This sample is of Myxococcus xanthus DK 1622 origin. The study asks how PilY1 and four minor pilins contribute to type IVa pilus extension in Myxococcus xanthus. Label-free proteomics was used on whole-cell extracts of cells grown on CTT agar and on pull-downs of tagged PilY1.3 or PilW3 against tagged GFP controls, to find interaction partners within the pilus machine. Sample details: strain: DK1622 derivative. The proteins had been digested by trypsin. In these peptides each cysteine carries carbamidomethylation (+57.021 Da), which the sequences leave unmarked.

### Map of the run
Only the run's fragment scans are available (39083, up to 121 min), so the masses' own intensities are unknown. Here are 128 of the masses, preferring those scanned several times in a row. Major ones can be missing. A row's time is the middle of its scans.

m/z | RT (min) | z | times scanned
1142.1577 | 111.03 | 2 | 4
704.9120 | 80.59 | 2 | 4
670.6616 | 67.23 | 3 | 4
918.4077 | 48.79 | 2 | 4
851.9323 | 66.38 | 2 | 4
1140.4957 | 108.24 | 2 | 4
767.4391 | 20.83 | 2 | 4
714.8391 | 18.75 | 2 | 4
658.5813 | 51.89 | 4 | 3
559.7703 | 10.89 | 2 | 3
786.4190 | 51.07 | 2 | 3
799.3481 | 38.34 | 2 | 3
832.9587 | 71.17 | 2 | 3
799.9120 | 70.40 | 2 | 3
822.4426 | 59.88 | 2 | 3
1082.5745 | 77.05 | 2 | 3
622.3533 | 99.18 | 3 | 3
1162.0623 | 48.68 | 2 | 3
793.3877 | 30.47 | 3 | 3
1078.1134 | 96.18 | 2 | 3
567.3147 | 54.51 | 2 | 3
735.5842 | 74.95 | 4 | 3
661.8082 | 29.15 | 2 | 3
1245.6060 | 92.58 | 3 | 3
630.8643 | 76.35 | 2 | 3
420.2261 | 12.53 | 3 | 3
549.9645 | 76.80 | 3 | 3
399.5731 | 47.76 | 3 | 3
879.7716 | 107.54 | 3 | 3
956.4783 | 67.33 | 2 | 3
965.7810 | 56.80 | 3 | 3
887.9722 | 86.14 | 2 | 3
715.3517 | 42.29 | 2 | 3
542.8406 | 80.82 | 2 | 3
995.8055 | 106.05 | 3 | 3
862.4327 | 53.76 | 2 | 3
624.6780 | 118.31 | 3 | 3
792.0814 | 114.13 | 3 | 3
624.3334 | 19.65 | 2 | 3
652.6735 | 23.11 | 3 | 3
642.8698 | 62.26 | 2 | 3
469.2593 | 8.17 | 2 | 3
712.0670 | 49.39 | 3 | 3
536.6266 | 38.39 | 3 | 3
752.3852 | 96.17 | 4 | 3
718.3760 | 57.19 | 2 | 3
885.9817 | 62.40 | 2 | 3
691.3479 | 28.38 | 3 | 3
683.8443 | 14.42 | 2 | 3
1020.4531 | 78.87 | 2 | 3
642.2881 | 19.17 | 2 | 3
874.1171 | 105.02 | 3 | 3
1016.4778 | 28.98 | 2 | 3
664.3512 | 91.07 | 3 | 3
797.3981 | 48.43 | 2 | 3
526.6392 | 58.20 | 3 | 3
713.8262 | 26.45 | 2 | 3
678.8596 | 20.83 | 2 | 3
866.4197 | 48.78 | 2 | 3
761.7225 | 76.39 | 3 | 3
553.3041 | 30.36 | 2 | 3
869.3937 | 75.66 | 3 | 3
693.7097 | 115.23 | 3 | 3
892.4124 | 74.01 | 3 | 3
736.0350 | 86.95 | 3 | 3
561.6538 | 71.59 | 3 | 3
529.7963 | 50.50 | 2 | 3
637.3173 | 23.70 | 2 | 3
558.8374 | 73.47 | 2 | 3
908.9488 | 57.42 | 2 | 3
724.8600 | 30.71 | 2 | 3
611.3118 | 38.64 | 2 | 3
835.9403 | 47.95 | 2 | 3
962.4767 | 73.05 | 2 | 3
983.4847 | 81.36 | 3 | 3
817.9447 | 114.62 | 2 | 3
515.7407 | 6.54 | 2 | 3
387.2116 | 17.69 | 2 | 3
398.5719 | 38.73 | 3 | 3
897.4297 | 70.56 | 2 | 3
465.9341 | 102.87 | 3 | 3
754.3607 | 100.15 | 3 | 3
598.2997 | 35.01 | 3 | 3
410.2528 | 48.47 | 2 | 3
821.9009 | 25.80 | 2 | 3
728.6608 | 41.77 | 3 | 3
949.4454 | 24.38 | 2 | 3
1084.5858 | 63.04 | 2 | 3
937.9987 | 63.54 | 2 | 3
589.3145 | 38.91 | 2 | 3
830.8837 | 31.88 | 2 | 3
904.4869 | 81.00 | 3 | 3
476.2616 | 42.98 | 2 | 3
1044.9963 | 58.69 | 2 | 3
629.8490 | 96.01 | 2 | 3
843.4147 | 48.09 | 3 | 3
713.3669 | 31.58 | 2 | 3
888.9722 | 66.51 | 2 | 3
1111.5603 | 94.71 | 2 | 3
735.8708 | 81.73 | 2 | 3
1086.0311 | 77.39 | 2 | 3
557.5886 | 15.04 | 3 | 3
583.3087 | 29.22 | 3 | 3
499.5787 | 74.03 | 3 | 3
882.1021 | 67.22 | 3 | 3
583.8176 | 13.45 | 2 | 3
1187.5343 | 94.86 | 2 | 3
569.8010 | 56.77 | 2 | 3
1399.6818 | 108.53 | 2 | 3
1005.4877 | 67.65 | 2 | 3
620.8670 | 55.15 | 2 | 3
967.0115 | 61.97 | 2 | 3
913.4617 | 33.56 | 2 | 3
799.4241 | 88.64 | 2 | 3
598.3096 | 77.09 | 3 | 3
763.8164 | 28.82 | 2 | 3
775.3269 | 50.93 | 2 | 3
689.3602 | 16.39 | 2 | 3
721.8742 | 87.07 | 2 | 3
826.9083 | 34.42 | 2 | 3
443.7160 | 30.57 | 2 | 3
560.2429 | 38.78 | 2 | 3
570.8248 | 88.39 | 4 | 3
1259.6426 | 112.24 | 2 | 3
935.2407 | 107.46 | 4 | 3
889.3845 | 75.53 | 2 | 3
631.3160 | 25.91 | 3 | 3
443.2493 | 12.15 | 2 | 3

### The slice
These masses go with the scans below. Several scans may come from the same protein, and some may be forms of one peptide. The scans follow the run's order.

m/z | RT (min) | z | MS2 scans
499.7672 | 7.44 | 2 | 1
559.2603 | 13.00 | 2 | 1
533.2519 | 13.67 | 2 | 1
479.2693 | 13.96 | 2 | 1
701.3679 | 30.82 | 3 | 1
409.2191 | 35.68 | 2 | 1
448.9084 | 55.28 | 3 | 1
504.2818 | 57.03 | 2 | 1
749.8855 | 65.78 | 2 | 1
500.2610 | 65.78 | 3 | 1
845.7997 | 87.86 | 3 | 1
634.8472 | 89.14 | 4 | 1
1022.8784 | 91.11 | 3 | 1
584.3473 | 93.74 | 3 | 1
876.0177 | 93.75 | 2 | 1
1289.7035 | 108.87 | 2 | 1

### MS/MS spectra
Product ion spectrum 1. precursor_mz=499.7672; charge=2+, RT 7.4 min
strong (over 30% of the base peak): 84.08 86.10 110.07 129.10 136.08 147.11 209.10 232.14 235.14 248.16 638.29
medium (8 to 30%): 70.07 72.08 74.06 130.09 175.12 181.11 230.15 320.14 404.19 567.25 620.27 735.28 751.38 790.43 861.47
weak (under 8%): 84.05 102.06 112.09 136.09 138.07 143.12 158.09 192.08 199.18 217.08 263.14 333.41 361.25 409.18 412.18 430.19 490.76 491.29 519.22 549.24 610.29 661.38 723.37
Leading candidate: HAEASAAITK
Est. probability: 0.99
Other candidates: none in contention
Peak identities: {"74.06": "T immonium", "84.05": "E-H2O immonium", "84.08": "K-NH3 immonium", "86.10": "L/I immonium", "102.06": "E immonium", "110.07": "H immonium", "129.10": "y1-H2O", "130.09": "y1-NH3", "147.11": "y1", "181.11": "a2", "209.10": "b2", "230.15": "y2-H2O", "248.16": "y2", "320.14": "b3-H2O", "361.25": "y3", "409.18": "b4", "490.76": "p-H2O^2", "549.24": "b6-H2O", "567.25": "b6", "610.29": "a7", "620.27": "b7-H2O", "638.29": "b7", "661.38": "y7", "751.38": "b8", "790.43": "y8", "861.47": "y9"}

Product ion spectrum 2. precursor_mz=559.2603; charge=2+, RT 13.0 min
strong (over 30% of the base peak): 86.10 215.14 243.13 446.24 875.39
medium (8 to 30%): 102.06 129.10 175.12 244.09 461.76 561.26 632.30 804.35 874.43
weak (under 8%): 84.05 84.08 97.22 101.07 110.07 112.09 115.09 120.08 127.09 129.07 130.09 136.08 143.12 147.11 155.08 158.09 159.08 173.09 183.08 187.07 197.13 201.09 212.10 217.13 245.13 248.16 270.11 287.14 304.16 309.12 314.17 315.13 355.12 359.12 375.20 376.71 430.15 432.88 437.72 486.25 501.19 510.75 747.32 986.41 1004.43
Leading candidate: LEAGDADAAER
Est. probability: 0.99
Other candidates: none in contention
Peak identities: {"84.05": "E-H2O immonium", "86.10": "L/I immonium", "101.07": "int AG-CO", "102.06": "E immonium", "112.09": "R-NH3 immonium", "129.07": "int AG", "158.09": "y1-NH3", "159.08": "int DA-CO", "173.09": "int EA-CO", "175.12": "y1", "183.08": "int EA-H2O", "187.07": "int DA", "201.09": "int EA", "215.14": "a2", "243.13": "b2", "244.09": "int AGD", "287.14": "y2-NH3", "304.16": "y2", "314.17": "b3", "315.13": "int AGDA", "359.12": "int GDAD", "375.20": "y3", "446.24": "y4", "561.26": "y5", "632.30": "y6", "747.32": "y7", "804.35": "y8", "875.39": "y9", "986.41": "y10-H2O", "1004.43": "y10"}

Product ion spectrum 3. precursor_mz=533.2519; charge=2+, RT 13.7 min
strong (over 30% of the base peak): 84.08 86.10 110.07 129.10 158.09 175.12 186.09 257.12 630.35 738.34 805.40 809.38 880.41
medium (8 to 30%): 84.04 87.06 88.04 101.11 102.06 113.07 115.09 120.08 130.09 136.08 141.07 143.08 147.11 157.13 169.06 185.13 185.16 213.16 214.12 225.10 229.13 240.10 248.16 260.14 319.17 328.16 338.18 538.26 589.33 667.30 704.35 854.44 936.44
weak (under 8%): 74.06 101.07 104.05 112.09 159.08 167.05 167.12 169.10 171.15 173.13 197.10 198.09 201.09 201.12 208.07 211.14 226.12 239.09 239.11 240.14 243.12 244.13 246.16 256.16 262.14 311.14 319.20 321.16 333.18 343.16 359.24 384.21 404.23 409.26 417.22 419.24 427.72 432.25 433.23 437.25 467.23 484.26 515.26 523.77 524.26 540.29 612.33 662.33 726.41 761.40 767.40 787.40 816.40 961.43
Leading candidate: NAAAAEAEYR
Est. probability: 0.99
Other candidates: none in contention
Peak identities: {"84.04": "E-H2O immonium", "87.06": "a1", "102.06": "E immonium", "112.09": "R-NH3 immonium", "136.08": "Y immonium", "158.09": "a2", "169.06": "b2-NH3", "175.12": "y1", "186.09": "b2", "214.12": "int AAA", "229.13": "a3", "239.11": "b3-H2O", "240.10": "b3-NH3", "257.12": "b3", "311.14": "b4-NH3", "321.16": "y2-NH3", "328.16": "b4", "338.18": "y2", "343.16": "int AAAE", "467.23": "y3", "538.26": "y4", "667.30": "y5", "738.34": "y6", "809.38": "y7", "880.41": "y8"}

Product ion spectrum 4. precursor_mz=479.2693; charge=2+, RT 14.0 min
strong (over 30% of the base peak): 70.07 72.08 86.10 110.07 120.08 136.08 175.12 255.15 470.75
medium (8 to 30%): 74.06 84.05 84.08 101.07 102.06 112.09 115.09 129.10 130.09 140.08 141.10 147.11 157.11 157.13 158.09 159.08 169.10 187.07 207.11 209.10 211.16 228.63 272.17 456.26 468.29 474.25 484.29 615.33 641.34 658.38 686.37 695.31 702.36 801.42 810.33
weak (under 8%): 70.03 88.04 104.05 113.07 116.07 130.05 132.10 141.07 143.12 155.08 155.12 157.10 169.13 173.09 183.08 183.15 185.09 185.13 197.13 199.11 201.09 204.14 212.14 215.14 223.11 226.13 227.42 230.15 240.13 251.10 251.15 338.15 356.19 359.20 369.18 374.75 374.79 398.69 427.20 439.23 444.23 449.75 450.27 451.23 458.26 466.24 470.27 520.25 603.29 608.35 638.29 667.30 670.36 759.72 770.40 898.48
Leading candidate: RVVEMAPR
Est. probability: 0.99
Other candidates: none in contention
Peak identities: {"70.07": "P immonium", "72.08": "V immonium", "84.05": "E-H2O immonium", "102.06": "E immonium", "104.05": "M immonium", "112.09": "R-NH3 immonium", "157.11": "y1-H2O", "158.09": "y1-NH3", "175.12": "y1", "255.15": "y2-NH3", "272.17": "y2", "470.27": "p-H2O^2", "470.75": "p-NH3^2", "474.25": "y4", "484.29": "b4", "603.29": "y5", "615.33": "b5", "658.38": "a6", "686.37": "b6", "702.36": "y6", "801.42": "y7"}
Likely co-fragmented peptide: HAELSEEGGAPPSR/3 at m/z 479.56, with b2 209.10, b3 338.15, y3 359.20, b4 451.23, y4 456.26, y7 641.34, b6 667.30

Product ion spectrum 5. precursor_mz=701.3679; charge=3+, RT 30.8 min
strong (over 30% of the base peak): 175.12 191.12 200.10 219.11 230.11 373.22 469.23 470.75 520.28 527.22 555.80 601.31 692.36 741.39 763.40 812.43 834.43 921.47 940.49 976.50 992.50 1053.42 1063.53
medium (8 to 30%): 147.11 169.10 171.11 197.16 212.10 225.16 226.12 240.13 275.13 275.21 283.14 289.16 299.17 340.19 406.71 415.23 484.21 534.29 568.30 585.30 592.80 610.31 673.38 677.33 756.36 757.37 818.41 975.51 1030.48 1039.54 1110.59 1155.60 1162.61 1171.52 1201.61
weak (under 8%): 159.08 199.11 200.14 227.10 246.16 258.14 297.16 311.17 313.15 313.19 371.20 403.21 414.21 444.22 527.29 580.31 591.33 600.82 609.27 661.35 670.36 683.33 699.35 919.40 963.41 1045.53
Leading candidate: LVRDGEAAQVAASAASASGDKK
Est. probability: 0.99
Other candidates: none in contention
Peak identities: {"147.11": "y1", "159.08": "int AS", "171.11": "int VA", "200.10": "int AQ", "212.10": "int AAS-H2O", "230.11": "int AAS", "275.21": "y2", "299.17": "int AQV", "371.20": "b7^2", "406.71": "b8^2", "470.75": "b9^2", "520.28": "b10^2", "534.29": "y5", "555.80": "b11^2", "591.33": "b12^2", "661.35": "b14-H2O^2", "670.36": "b6", "692.36": "y7", "741.39": "b7", "763.40": "y8", "812.43": "b8", "834.43": "y9", "921.47": "y10", "940.49": "b9", "992.50": "y11", "1039.54": "b10", "1045.53": "y12-H2O", "1063.53": "y12", "1110.59": "b11", "1162.61": "y13"}

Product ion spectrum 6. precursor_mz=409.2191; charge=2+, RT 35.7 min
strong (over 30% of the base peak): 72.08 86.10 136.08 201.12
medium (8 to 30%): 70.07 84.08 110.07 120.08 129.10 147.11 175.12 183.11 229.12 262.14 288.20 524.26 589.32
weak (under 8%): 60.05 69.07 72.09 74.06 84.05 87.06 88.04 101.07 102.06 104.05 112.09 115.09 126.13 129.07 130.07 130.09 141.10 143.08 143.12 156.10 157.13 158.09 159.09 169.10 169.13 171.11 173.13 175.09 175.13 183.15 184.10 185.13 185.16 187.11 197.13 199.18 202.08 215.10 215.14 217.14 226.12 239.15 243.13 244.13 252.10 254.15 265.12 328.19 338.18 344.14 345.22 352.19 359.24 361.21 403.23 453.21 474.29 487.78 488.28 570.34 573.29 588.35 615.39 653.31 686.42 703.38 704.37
Leading candidate: DLDLVDK
Est. probability: 0.99
Other candidates: none in contention
Peak identities: {"72.08": "V immonium", "84.08": "K-NH3 immonium", "86.10": "L/I immonium", "88.04": "a1", "129.10": "y1-H2O", "130.09": "y1-NH3", "147.11": "y1", "187.11": "int VD-CO", "201.12": "a2", "215.10": "int VD", "229.12": "b2", "244.13": "y2-H2O", "262.14": "y2", "328.19": "int DLV", "344.14": "b3", "361.21": "y3", "474.29": "y4", "589.32": "y5"}

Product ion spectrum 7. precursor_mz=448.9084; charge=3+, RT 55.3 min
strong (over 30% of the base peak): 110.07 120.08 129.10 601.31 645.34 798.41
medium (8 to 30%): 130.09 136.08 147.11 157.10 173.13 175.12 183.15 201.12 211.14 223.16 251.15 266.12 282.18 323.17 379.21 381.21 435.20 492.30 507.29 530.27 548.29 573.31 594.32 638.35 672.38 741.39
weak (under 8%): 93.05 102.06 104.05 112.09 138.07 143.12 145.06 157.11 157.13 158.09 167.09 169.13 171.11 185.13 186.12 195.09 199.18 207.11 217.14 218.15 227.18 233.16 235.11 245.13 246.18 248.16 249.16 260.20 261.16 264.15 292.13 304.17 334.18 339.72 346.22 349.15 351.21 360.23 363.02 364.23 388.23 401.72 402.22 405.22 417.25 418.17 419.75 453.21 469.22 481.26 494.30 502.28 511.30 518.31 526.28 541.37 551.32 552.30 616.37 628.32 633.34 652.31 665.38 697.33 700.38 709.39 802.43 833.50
Leading candidate: RFPEAVPLMER
Est. probability: 0.99
Other candidates: none in contention
Peak identities: {"102.06": "E immonium", "104.05": "M immonium", "112.09": "R-NH3 immonium", "120.08": "F immonium", "157.11": "y1-H2O", "158.09": "y1-NH3", "175.12": "y1", "323.17": "y5^2", "418.17": "y3-NH3", "435.20": "y3", "502.28": "a4", "530.27": "b4", "548.29": "y4", "573.31": "a5", "601.31": "b5", "628.32": "y5-NH3", "645.34": "y5", "672.38": "a6", "700.38": "b6", "798.41": "y7-NH3"}
Likely co-fragmented peptide: HLLFPGHPLALK/3 at m/z 448.27, with y1 147.11, b2 251.15, y2 260.20, b3 364.23, b4 511.30, y5 541.37, b6 665.38, b7 802.43

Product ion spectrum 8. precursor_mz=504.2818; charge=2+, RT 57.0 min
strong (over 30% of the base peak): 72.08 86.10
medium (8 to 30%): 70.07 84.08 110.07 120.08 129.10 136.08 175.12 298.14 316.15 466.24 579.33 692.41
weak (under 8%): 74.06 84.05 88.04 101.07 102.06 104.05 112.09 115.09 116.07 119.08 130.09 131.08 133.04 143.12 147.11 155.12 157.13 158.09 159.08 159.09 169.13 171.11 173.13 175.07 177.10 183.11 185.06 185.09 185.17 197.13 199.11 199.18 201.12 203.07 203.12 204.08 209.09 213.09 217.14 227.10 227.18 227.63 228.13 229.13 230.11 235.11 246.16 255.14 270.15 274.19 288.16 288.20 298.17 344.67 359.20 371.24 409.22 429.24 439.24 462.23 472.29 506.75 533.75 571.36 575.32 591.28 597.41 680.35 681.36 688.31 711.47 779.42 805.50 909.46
Leading candidate: DSLLLGYAR
Est. probability: 0.99
Other candidates: none in contention
Peak identities: {"86.10": "L/I immonium", "88.04": "a1", "112.09": "R-NH3 immonium", "136.08": "Y immonium", "143.12": "int LG-CO", "158.09": "y1-NH3", "171.11": "int LG", "173.13": "int SL-CO", "175.07": "a2", "175.12": "y1", "183.11": "int SL-H2O", "185.06": "b2-H2O", "199.18": "int LL-CO", "201.12": "int SL", "203.07": "b2", "227.18": "int LL", "229.13": "y2-NH3", "235.11": "int YA", "246.16": "y2", "288.16": "a3", "298.14": "b3-H2O", "316.15": "b3", "409.22": "y3", "429.24": "b4", "466.24": "y4", "579.33": "y5", "692.41": "y6", "805.50": "y7"}

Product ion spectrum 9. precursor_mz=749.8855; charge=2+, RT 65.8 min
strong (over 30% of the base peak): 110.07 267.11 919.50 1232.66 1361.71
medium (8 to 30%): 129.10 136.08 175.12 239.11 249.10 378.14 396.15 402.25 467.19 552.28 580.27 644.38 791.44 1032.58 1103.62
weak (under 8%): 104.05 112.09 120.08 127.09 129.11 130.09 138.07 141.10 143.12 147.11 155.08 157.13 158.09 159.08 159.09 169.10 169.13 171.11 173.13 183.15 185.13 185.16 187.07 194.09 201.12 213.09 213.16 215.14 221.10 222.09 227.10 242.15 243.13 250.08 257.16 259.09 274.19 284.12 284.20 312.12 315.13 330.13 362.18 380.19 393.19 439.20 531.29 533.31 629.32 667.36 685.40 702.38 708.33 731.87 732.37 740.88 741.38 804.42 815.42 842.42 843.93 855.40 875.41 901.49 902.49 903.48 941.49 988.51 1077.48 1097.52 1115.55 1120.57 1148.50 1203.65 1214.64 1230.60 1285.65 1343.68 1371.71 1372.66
Leading candidate: HEEAIQFLEGAVR
Est. probability: 0.99
Other candidates: none in contention
Peak identities: {"110.07": "H immonium", "112.09": "R-NH3 immonium", "120.08": "F immonium", "143.12": "int AV-CO", "157.13": "int AI-CO", "158.09": "y1-NH3", "159.08": "int EG-CO", "171.11": "int AV", "175.12": "y1", "185.13": "int AI", "187.07": "int EG", "215.14": "int LE-CO", "239.11": "a2", "242.15": "int IQ", "243.13": "int LE", "249.10": "b2-H2O", "257.16": "y2-NH3", "259.09": "int EE", "267.11": "b2", "274.19": "y2", "312.12": "int EEA-H2O", "330.13": "int EEA", "378.14": "b3-H2O", "396.15": "b3", "402.25": "y4", "439.20": "a4", "467.19": "b4", "531.29": "y5", "552.28": "a5", "580.27": "b5", "644.38": "y6", "708.33": "b6", "740.88": "p-H2O^2", "741.38": "p-NH3^2", "791.44": "y7", "855.40": "b7", "901.49": "y8-H2O", "919.50": "y8", "1032.58": "y9", "1097.52": "b9", "1103.62": "y10", "1214.64": "y11-H2O", "1232.66": "y11", "1361.71": "y12"}

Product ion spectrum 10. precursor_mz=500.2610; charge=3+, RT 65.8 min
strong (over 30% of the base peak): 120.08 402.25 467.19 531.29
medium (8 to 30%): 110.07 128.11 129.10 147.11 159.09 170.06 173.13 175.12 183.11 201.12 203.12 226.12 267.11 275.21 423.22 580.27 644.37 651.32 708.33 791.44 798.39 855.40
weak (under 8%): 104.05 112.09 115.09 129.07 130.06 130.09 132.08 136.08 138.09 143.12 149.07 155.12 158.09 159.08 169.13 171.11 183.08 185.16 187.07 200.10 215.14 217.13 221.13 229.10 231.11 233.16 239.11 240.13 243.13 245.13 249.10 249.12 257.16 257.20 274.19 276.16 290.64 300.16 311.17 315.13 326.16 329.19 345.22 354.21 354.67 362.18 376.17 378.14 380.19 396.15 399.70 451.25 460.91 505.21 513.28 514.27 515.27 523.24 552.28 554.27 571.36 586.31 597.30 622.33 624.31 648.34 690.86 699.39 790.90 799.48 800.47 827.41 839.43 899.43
Same neutral mass as scan 9, in a different charge state and at about the same time. Shared peaks include that scan's b6, b7, y1, y2, y4, y5, y6 and y7.
Leading candidate: HEEAIQFLEGAVR
Est. probability: 0.99
Other candidates: none in contention
Peak identities: {"110.07": "H immonium", "112.09": "R-NH3 immonium", "120.08": "F immonium", "129.07": "int GA", "143.12": "int AV-CO", "158.09": "y1-NH3", "159.08": "int EG-CO", "171.11": "int AV", "175.12": "y1", "187.07": "int EG", "215.14": "int LE-CO", "239.11": "a2", "243.13": "int LE", "249.10": "b2-H2O", "257.16": "y2-NH3", "267.11": "b2", "274.19": "y2", "290.64": "b5^2", "300.16": "int LEG", "345.22": "y3", "354.67": "b6^2", "378.14": "b3-H2O", "396.15": "b3", "402.25": "y4", "451.25": "y8-H2O^2", "467.19": "b4", "513.28": "y5-H2O", "531.29": "y5", "552.28": "a5", "580.27": "b5", "644.37": "y6", "708.33": "b6", "791.44": "y7", "827.41": "a7", "855.40": "b7"}
Likely co-fragmented peptide: VTFPMFEK/2 at m/z 499.75, with y1 147.11, b2 201.12, y2 276.16, y3 423.22, y4 554.27, y5 651.32, y6 798.39, y7 899.43

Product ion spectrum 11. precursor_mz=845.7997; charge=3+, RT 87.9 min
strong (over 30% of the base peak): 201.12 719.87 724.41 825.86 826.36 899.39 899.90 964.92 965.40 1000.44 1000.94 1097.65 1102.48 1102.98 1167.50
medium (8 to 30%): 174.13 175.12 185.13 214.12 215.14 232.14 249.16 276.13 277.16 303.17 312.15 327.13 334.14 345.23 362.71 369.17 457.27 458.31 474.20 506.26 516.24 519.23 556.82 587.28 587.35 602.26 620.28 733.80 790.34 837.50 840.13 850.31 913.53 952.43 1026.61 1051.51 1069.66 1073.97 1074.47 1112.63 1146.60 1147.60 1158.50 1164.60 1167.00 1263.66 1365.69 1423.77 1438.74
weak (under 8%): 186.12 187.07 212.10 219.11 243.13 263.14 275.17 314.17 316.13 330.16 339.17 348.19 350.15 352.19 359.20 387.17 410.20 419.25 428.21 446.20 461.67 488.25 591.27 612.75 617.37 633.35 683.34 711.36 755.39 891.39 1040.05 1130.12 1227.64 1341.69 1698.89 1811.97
Leading candidate: YLALRPQALAPNDFQIHELLGR
Est. probability: 0.99
Other candidates: none in contention
Peak identities: {"175.12": "y1", "232.14": "y2", "249.16": "a2", "277.16": "b2", "327.13": "int PND", "345.23": "y3", "348.19": "b3", "362.71": "y6^2", "419.25": "y7^2", "457.27": "b8^2", "458.31": "y4", "474.20": "int PNDF", "556.82": "y9^2", "587.35": "y5", "602.26": "int PNDFQ", "617.37": "b5", "711.36": "y12-NH3^2", "719.87": "y12^2", "724.41": "y6", "755.39": "y13^2", "837.50": "y7", "840.13": "p-NH3^3", "913.53": "b8", "1026.61": "b9", "1097.65": "b10", "1112.63": "y9", "1130.12": "y20^2", "1227.64": "y10", "1341.69": "y11", "1423.77": "b13", "1438.74": "y12", "1698.89": "b15", "1811.97": "b16"}

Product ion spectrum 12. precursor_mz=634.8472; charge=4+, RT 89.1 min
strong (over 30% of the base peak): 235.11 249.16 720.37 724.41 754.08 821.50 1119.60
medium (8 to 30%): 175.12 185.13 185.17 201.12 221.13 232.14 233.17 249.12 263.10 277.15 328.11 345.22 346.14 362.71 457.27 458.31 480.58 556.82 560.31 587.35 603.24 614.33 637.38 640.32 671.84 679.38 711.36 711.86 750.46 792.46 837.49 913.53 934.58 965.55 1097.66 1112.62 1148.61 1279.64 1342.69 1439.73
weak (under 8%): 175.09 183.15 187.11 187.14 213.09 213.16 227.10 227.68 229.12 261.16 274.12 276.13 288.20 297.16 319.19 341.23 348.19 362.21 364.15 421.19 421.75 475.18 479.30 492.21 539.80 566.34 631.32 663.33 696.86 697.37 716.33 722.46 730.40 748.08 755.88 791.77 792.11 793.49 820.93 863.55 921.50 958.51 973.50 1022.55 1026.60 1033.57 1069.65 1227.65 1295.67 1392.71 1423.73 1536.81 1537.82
Against scan 11, this peptide measures about 0.98 Da heavier. Shared peaks include that scan's y4, y5, y6, y6^2, y7, y9, y9^2 and y10. Moved by the same mass, divided by the ion's charge: scan 11's y12 to 1439.73, y12^2 to 720.37, y13^2 to 755.88.
Leading candidate: YLALRPQALAPN(deam)DFQIHELLGR
Est. probability: 0.99
Other candidates: none in contention
Peak identities: {"175.12": "y1", "185.13": "int LA", "213.09": "int PN(deam)", "232.14": "y2", "235.11": "int DF-CO", "249.16": "a2", "263.10": "int DF", "276.13": "int FQ", "277.15": "b2", "297.16": "int PQA", "328.11": "int PN(deam)D", "341.23": "int ALR", "345.22": "y3", "348.19": "b3", "362.71": "y6^2", "421.75": "b7^2", "457.27": "b8^2", "458.31": "y4", "475.18": "int PN(deam)DF", "480.58": "y12^3", "556.82": "y9^2", "587.35": "y5", "603.24": "int PN(deam)DFQ", "614.33": "y10^2", "663.33": "y11-NH3^2", "671.84": "y11^2", "711.36": "y12-H2O^2", "711.86": "y12-NH3^2", "716.33": "int PN(deam)DFQI", "720.37": "y12^2", "724.41": "y6", "730.40": "y19^3", "754.08": "y20^3", "755.88": "y13^2", "791.77": "y21^3", "792.11": "y21^3 iso1", "837.49": "y7", "913.53": "b8", "965.55": "y8", "1026.60": "b9", "1069.65": "a10", "1097.66": "b10", "1112.62": "y9", "1227.65": "y10", "1439.73": "y12"}

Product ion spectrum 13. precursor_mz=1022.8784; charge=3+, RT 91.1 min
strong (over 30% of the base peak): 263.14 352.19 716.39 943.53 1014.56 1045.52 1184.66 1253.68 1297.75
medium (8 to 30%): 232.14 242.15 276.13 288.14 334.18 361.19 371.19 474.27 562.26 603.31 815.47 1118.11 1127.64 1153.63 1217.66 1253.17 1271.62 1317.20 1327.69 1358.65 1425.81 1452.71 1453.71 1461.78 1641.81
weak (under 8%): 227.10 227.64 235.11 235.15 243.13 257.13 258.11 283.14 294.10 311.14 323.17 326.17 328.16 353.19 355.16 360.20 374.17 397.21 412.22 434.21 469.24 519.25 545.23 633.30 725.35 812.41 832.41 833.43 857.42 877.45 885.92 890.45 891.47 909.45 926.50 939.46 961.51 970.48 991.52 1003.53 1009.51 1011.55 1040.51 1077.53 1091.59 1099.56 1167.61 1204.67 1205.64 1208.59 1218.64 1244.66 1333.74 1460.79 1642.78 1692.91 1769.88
Leading candidate: ASFQQAQAGRPESPSVQLGLAQVLELEGR
Est. probability: 0.90
Other candidates: none in contention
Peak identities: {"227.10": "int PE", "232.14": "y2", "235.11": "int SF", "242.15": "int QL", "243.13": "int LE", "257.13": "int QQ", "276.13": "int FQ", "288.14": "b3-H2O", "328.16": "int QQA", "361.19": "y3", "371.19": "int SPSV", "412.22": "int PSVQ", "434.21": "b4", "474.27": "y4", "545.23": "b5-NH3", "562.26": "b5", "603.31": "y5", "633.30": "b6", "716.39": "y6", "812.41": "b16-H2O^2", "815.47": "y7", "926.50": "y8-NH3", "943.53": "y8", "970.48": "b19^2", "1011.55": "y19^2", "1014.56": "y9", "1045.52": "b10", "1118.11": "y21^2", "1127.64": "y10", "1153.63": "y22^2", "1167.61": "b23-NH3^2", "1184.66": "y11", "1217.66": "y23^2", "1244.66": "y24-NH3^2", "1253.17": "y24^2", "1253.68": "y24^2 iso1", "1271.62": "b12", "1297.75": "y12", "1317.20": "y25^2", "1358.65": "b13", "1425.81": "y13", "1641.81": "b16", "1769.88": "b17"}

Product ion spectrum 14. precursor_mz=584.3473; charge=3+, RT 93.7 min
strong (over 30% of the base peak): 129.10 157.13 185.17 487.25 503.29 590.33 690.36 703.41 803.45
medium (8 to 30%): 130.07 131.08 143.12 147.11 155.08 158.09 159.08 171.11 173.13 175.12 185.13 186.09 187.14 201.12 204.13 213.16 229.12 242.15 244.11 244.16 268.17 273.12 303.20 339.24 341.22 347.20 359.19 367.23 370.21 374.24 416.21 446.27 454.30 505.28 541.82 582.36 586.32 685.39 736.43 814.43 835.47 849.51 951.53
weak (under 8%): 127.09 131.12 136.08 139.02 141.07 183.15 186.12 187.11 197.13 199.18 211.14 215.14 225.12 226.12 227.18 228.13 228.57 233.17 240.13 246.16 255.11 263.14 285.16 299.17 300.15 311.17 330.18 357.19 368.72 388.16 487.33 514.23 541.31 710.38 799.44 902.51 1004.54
Leading candidate: VLQLQPGLVLGQMAVGK
Est. probability: 0.99
Other candidates: none in contention
Peak identities: {"129.10": "y1-H2O", "147.11": "y1", "185.17": "a2", "186.12": "y2-H2O", "187.11": "y2-NH3", "204.13": "y2", "213.16": "b2", "228.13": "int AVG", "268.17": "int PGL", "299.17": "int LGQ", "303.20": "y3", "341.22": "b3", "367.23": "int PGLV", "370.21": "int QLQ", "374.24": "y4", "454.30": "b4", "505.28": "y5", "582.36": "b5", "690.36": "y7", "736.43": "b7", "803.45": "y8", "849.51": "b8", "902.51": "y9"}

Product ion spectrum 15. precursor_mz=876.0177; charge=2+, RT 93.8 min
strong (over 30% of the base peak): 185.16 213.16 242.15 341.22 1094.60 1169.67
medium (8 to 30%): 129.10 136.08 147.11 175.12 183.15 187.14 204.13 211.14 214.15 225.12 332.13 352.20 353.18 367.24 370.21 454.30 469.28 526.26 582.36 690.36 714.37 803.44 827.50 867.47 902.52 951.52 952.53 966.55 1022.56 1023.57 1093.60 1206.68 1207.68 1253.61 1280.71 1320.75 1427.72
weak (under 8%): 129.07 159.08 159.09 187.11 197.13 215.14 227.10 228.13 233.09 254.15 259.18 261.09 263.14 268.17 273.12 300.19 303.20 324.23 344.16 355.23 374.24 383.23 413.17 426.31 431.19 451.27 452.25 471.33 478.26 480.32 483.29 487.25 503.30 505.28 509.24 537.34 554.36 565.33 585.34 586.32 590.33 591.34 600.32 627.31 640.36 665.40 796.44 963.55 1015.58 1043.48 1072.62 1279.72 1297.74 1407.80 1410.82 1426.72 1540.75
Same neutral mass as scan 14, at another charge and at about the same time. Shared peaks include that scan's y1, y2, y3, y4, y5, y7, y8 and y9.
Leading candidate: VLQLQPGLVLGQMAVGK
Est. probability: 0.99
Other candidates: none in contention
Peak identities: {"129.10": "y1-H2O", "147.11": "y1", "185.16": "a2", "187.11": "y2-NH3", "204.13": "y2", "213.16": "b2", "228.13": "int AVG", "268.17": "int PGL", "303.20": "y3", "341.22": "b3", "355.23": "int LQL", "367.24": "int PGLV", "370.21": "int QLQ", "374.24": "y4", "426.31": "a4", "454.30": "b4", "480.32": "int PGLVL", "483.29": "int LQLQ", "505.28": "y5", "537.34": "int PGLVLG", "554.36": "a5", "565.33": "b5-NH3", "582.36": "b5", "585.34": "y12^2", "690.36": "y7", "803.44": "y8", "902.52": "y9", "1072.62": "y11", "1169.67": "y12", "1280.71": "y13-NH3", "1297.74": "y13", "1410.82": "y14"}
Likely co-fragmented peptide: ASNASLIAAFTLSGVTAR/2 at m/z 875.48, with b2 159.08, y1 175.12, b3 273.12, b4 344.16, y5 503.30, y6 590.33, y9 951.52, y10 1022.56, y11 1093.60, y12 1206.68

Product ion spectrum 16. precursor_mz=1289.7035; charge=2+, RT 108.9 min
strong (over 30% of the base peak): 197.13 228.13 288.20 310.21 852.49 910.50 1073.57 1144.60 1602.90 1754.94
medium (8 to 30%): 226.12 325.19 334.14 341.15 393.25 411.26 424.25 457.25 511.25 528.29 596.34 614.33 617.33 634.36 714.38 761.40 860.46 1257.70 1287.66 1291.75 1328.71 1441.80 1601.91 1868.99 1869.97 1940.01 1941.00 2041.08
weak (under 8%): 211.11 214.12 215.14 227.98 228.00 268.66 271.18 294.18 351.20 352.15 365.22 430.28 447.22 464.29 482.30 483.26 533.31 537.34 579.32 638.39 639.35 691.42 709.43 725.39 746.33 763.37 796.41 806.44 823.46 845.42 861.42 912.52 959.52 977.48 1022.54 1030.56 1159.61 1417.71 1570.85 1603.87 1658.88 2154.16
Leading candidate: VQPVLTANPSELALAYPVSVAYFK isolated at M+1
Est. probability: 0.99
Other candidates: none in contention
Peak identities: {"197.13": "int PV", "211.11": "b2-NH3", "215.14": "int LT", "226.12": "int QP", "228.13": "b2", "294.18": "y2", "310.21": "int PVL", "325.19": "b3", "411.26": "int PVLT", "424.25": "b4", "447.22": "int YPVS", "457.25": "y3", "482.30": "int PVLTA", "511.25": "y4-NH3", "528.29": "y4", "537.34": "b5", "596.34": "int PVLTAN", "617.33": "int PVSVAY", "638.39": "b6", "691.42": "b7-H2O", "709.43": "b7", "714.38": "y6", "796.41": "y7-NH3", "806.44": "b8-NH3", "823.46": "b8", "910.50": "y8", "1073.57": "y9", "1144.60": "y10", "1257.70": "y11", "1328.71": "y12", "1441.80": "y13", "1570.85": "y14", "1754.94": "y16", "1868.99": "y17", "1940.01": "y18", "1941.00": "y18 iso1", "2041.08": "y19", "2154.16": "y20"}

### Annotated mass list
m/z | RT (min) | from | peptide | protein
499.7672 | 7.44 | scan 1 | HAEASAAITK | Tetratricopeptide repeat protein (Q1D3P4)
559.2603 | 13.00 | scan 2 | LEAGDADAAER | Tetratricopeptide repeat protein (Q1D3P4)
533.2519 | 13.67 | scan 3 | NAAAAEAEYR | Tetratricopeptide repeat protein (Q1D3P4)
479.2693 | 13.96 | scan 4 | RVVEMAPR | Tetratricopeptide repeat protein (Q1D3P4)
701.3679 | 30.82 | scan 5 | LVRDGEAAQVAASAASASGDKK | Tetratricopeptide repeat protein (Q1D3P4)
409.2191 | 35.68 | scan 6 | DLDLVDK | Tetratricopeptide repeat protein (Q1D3P4)
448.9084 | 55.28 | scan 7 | RFPEAVPLMER | Tetratricopeptide repeat protein (Q1D3P4)
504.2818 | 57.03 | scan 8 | DSLLLGYAR | Tetratricopeptide repeat protein (Q1D3P4)
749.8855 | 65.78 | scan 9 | HEEAIQFLEGAVR | Tetratricopeptide repeat protein (Q1D3P4)
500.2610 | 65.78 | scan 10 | HEEAIQFLEGAVR | Tetratricopeptide repeat protein (Q1D3P4)
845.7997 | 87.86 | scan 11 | YLALRPQALAPNDFQIHELLGR | Tetratricopeptide repeat protein (Q1D3P4)
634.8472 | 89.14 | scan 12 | YLALRPQALAPN(deam)DFQIHELLGR | Tetratricopeptide repeat protein (Q1D3P4)
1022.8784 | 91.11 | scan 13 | ASFQQAQAGRPESPSVQLGLAQVLELEGR | Tetratricopeptide repeat protein (Q1D3P4)
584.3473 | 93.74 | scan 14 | VLQLQPGLVLGQMAVGK | Tetratricopeptide repeat protein (Q1D3P4)
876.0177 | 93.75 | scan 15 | VLQLQPGLVLGQMAVGK | Tetratricopeptide repeat protein (Q1D3P4)
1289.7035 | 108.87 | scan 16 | VQPVLTANPSELALAYPVSVAYFK isolated at M+1 | Tetratricopeptide repeat protein (Q1D3P4)

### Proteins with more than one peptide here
- Scans 1, 2, 3, 4, 5, 6, 7, 8, 9, 10, 11, 12, 13, 14, 15 and 16: 13 peptides of Tetratricopeptide repeat protein (MXAN_4561, Q1D3P4). These scans cover residues 43-64, 111-134, 137-147, 183-204, 217-245, 312-321, 323-339, 347-359, 390-397, 509-517, 596-613 and 640-649 of its 838 residues.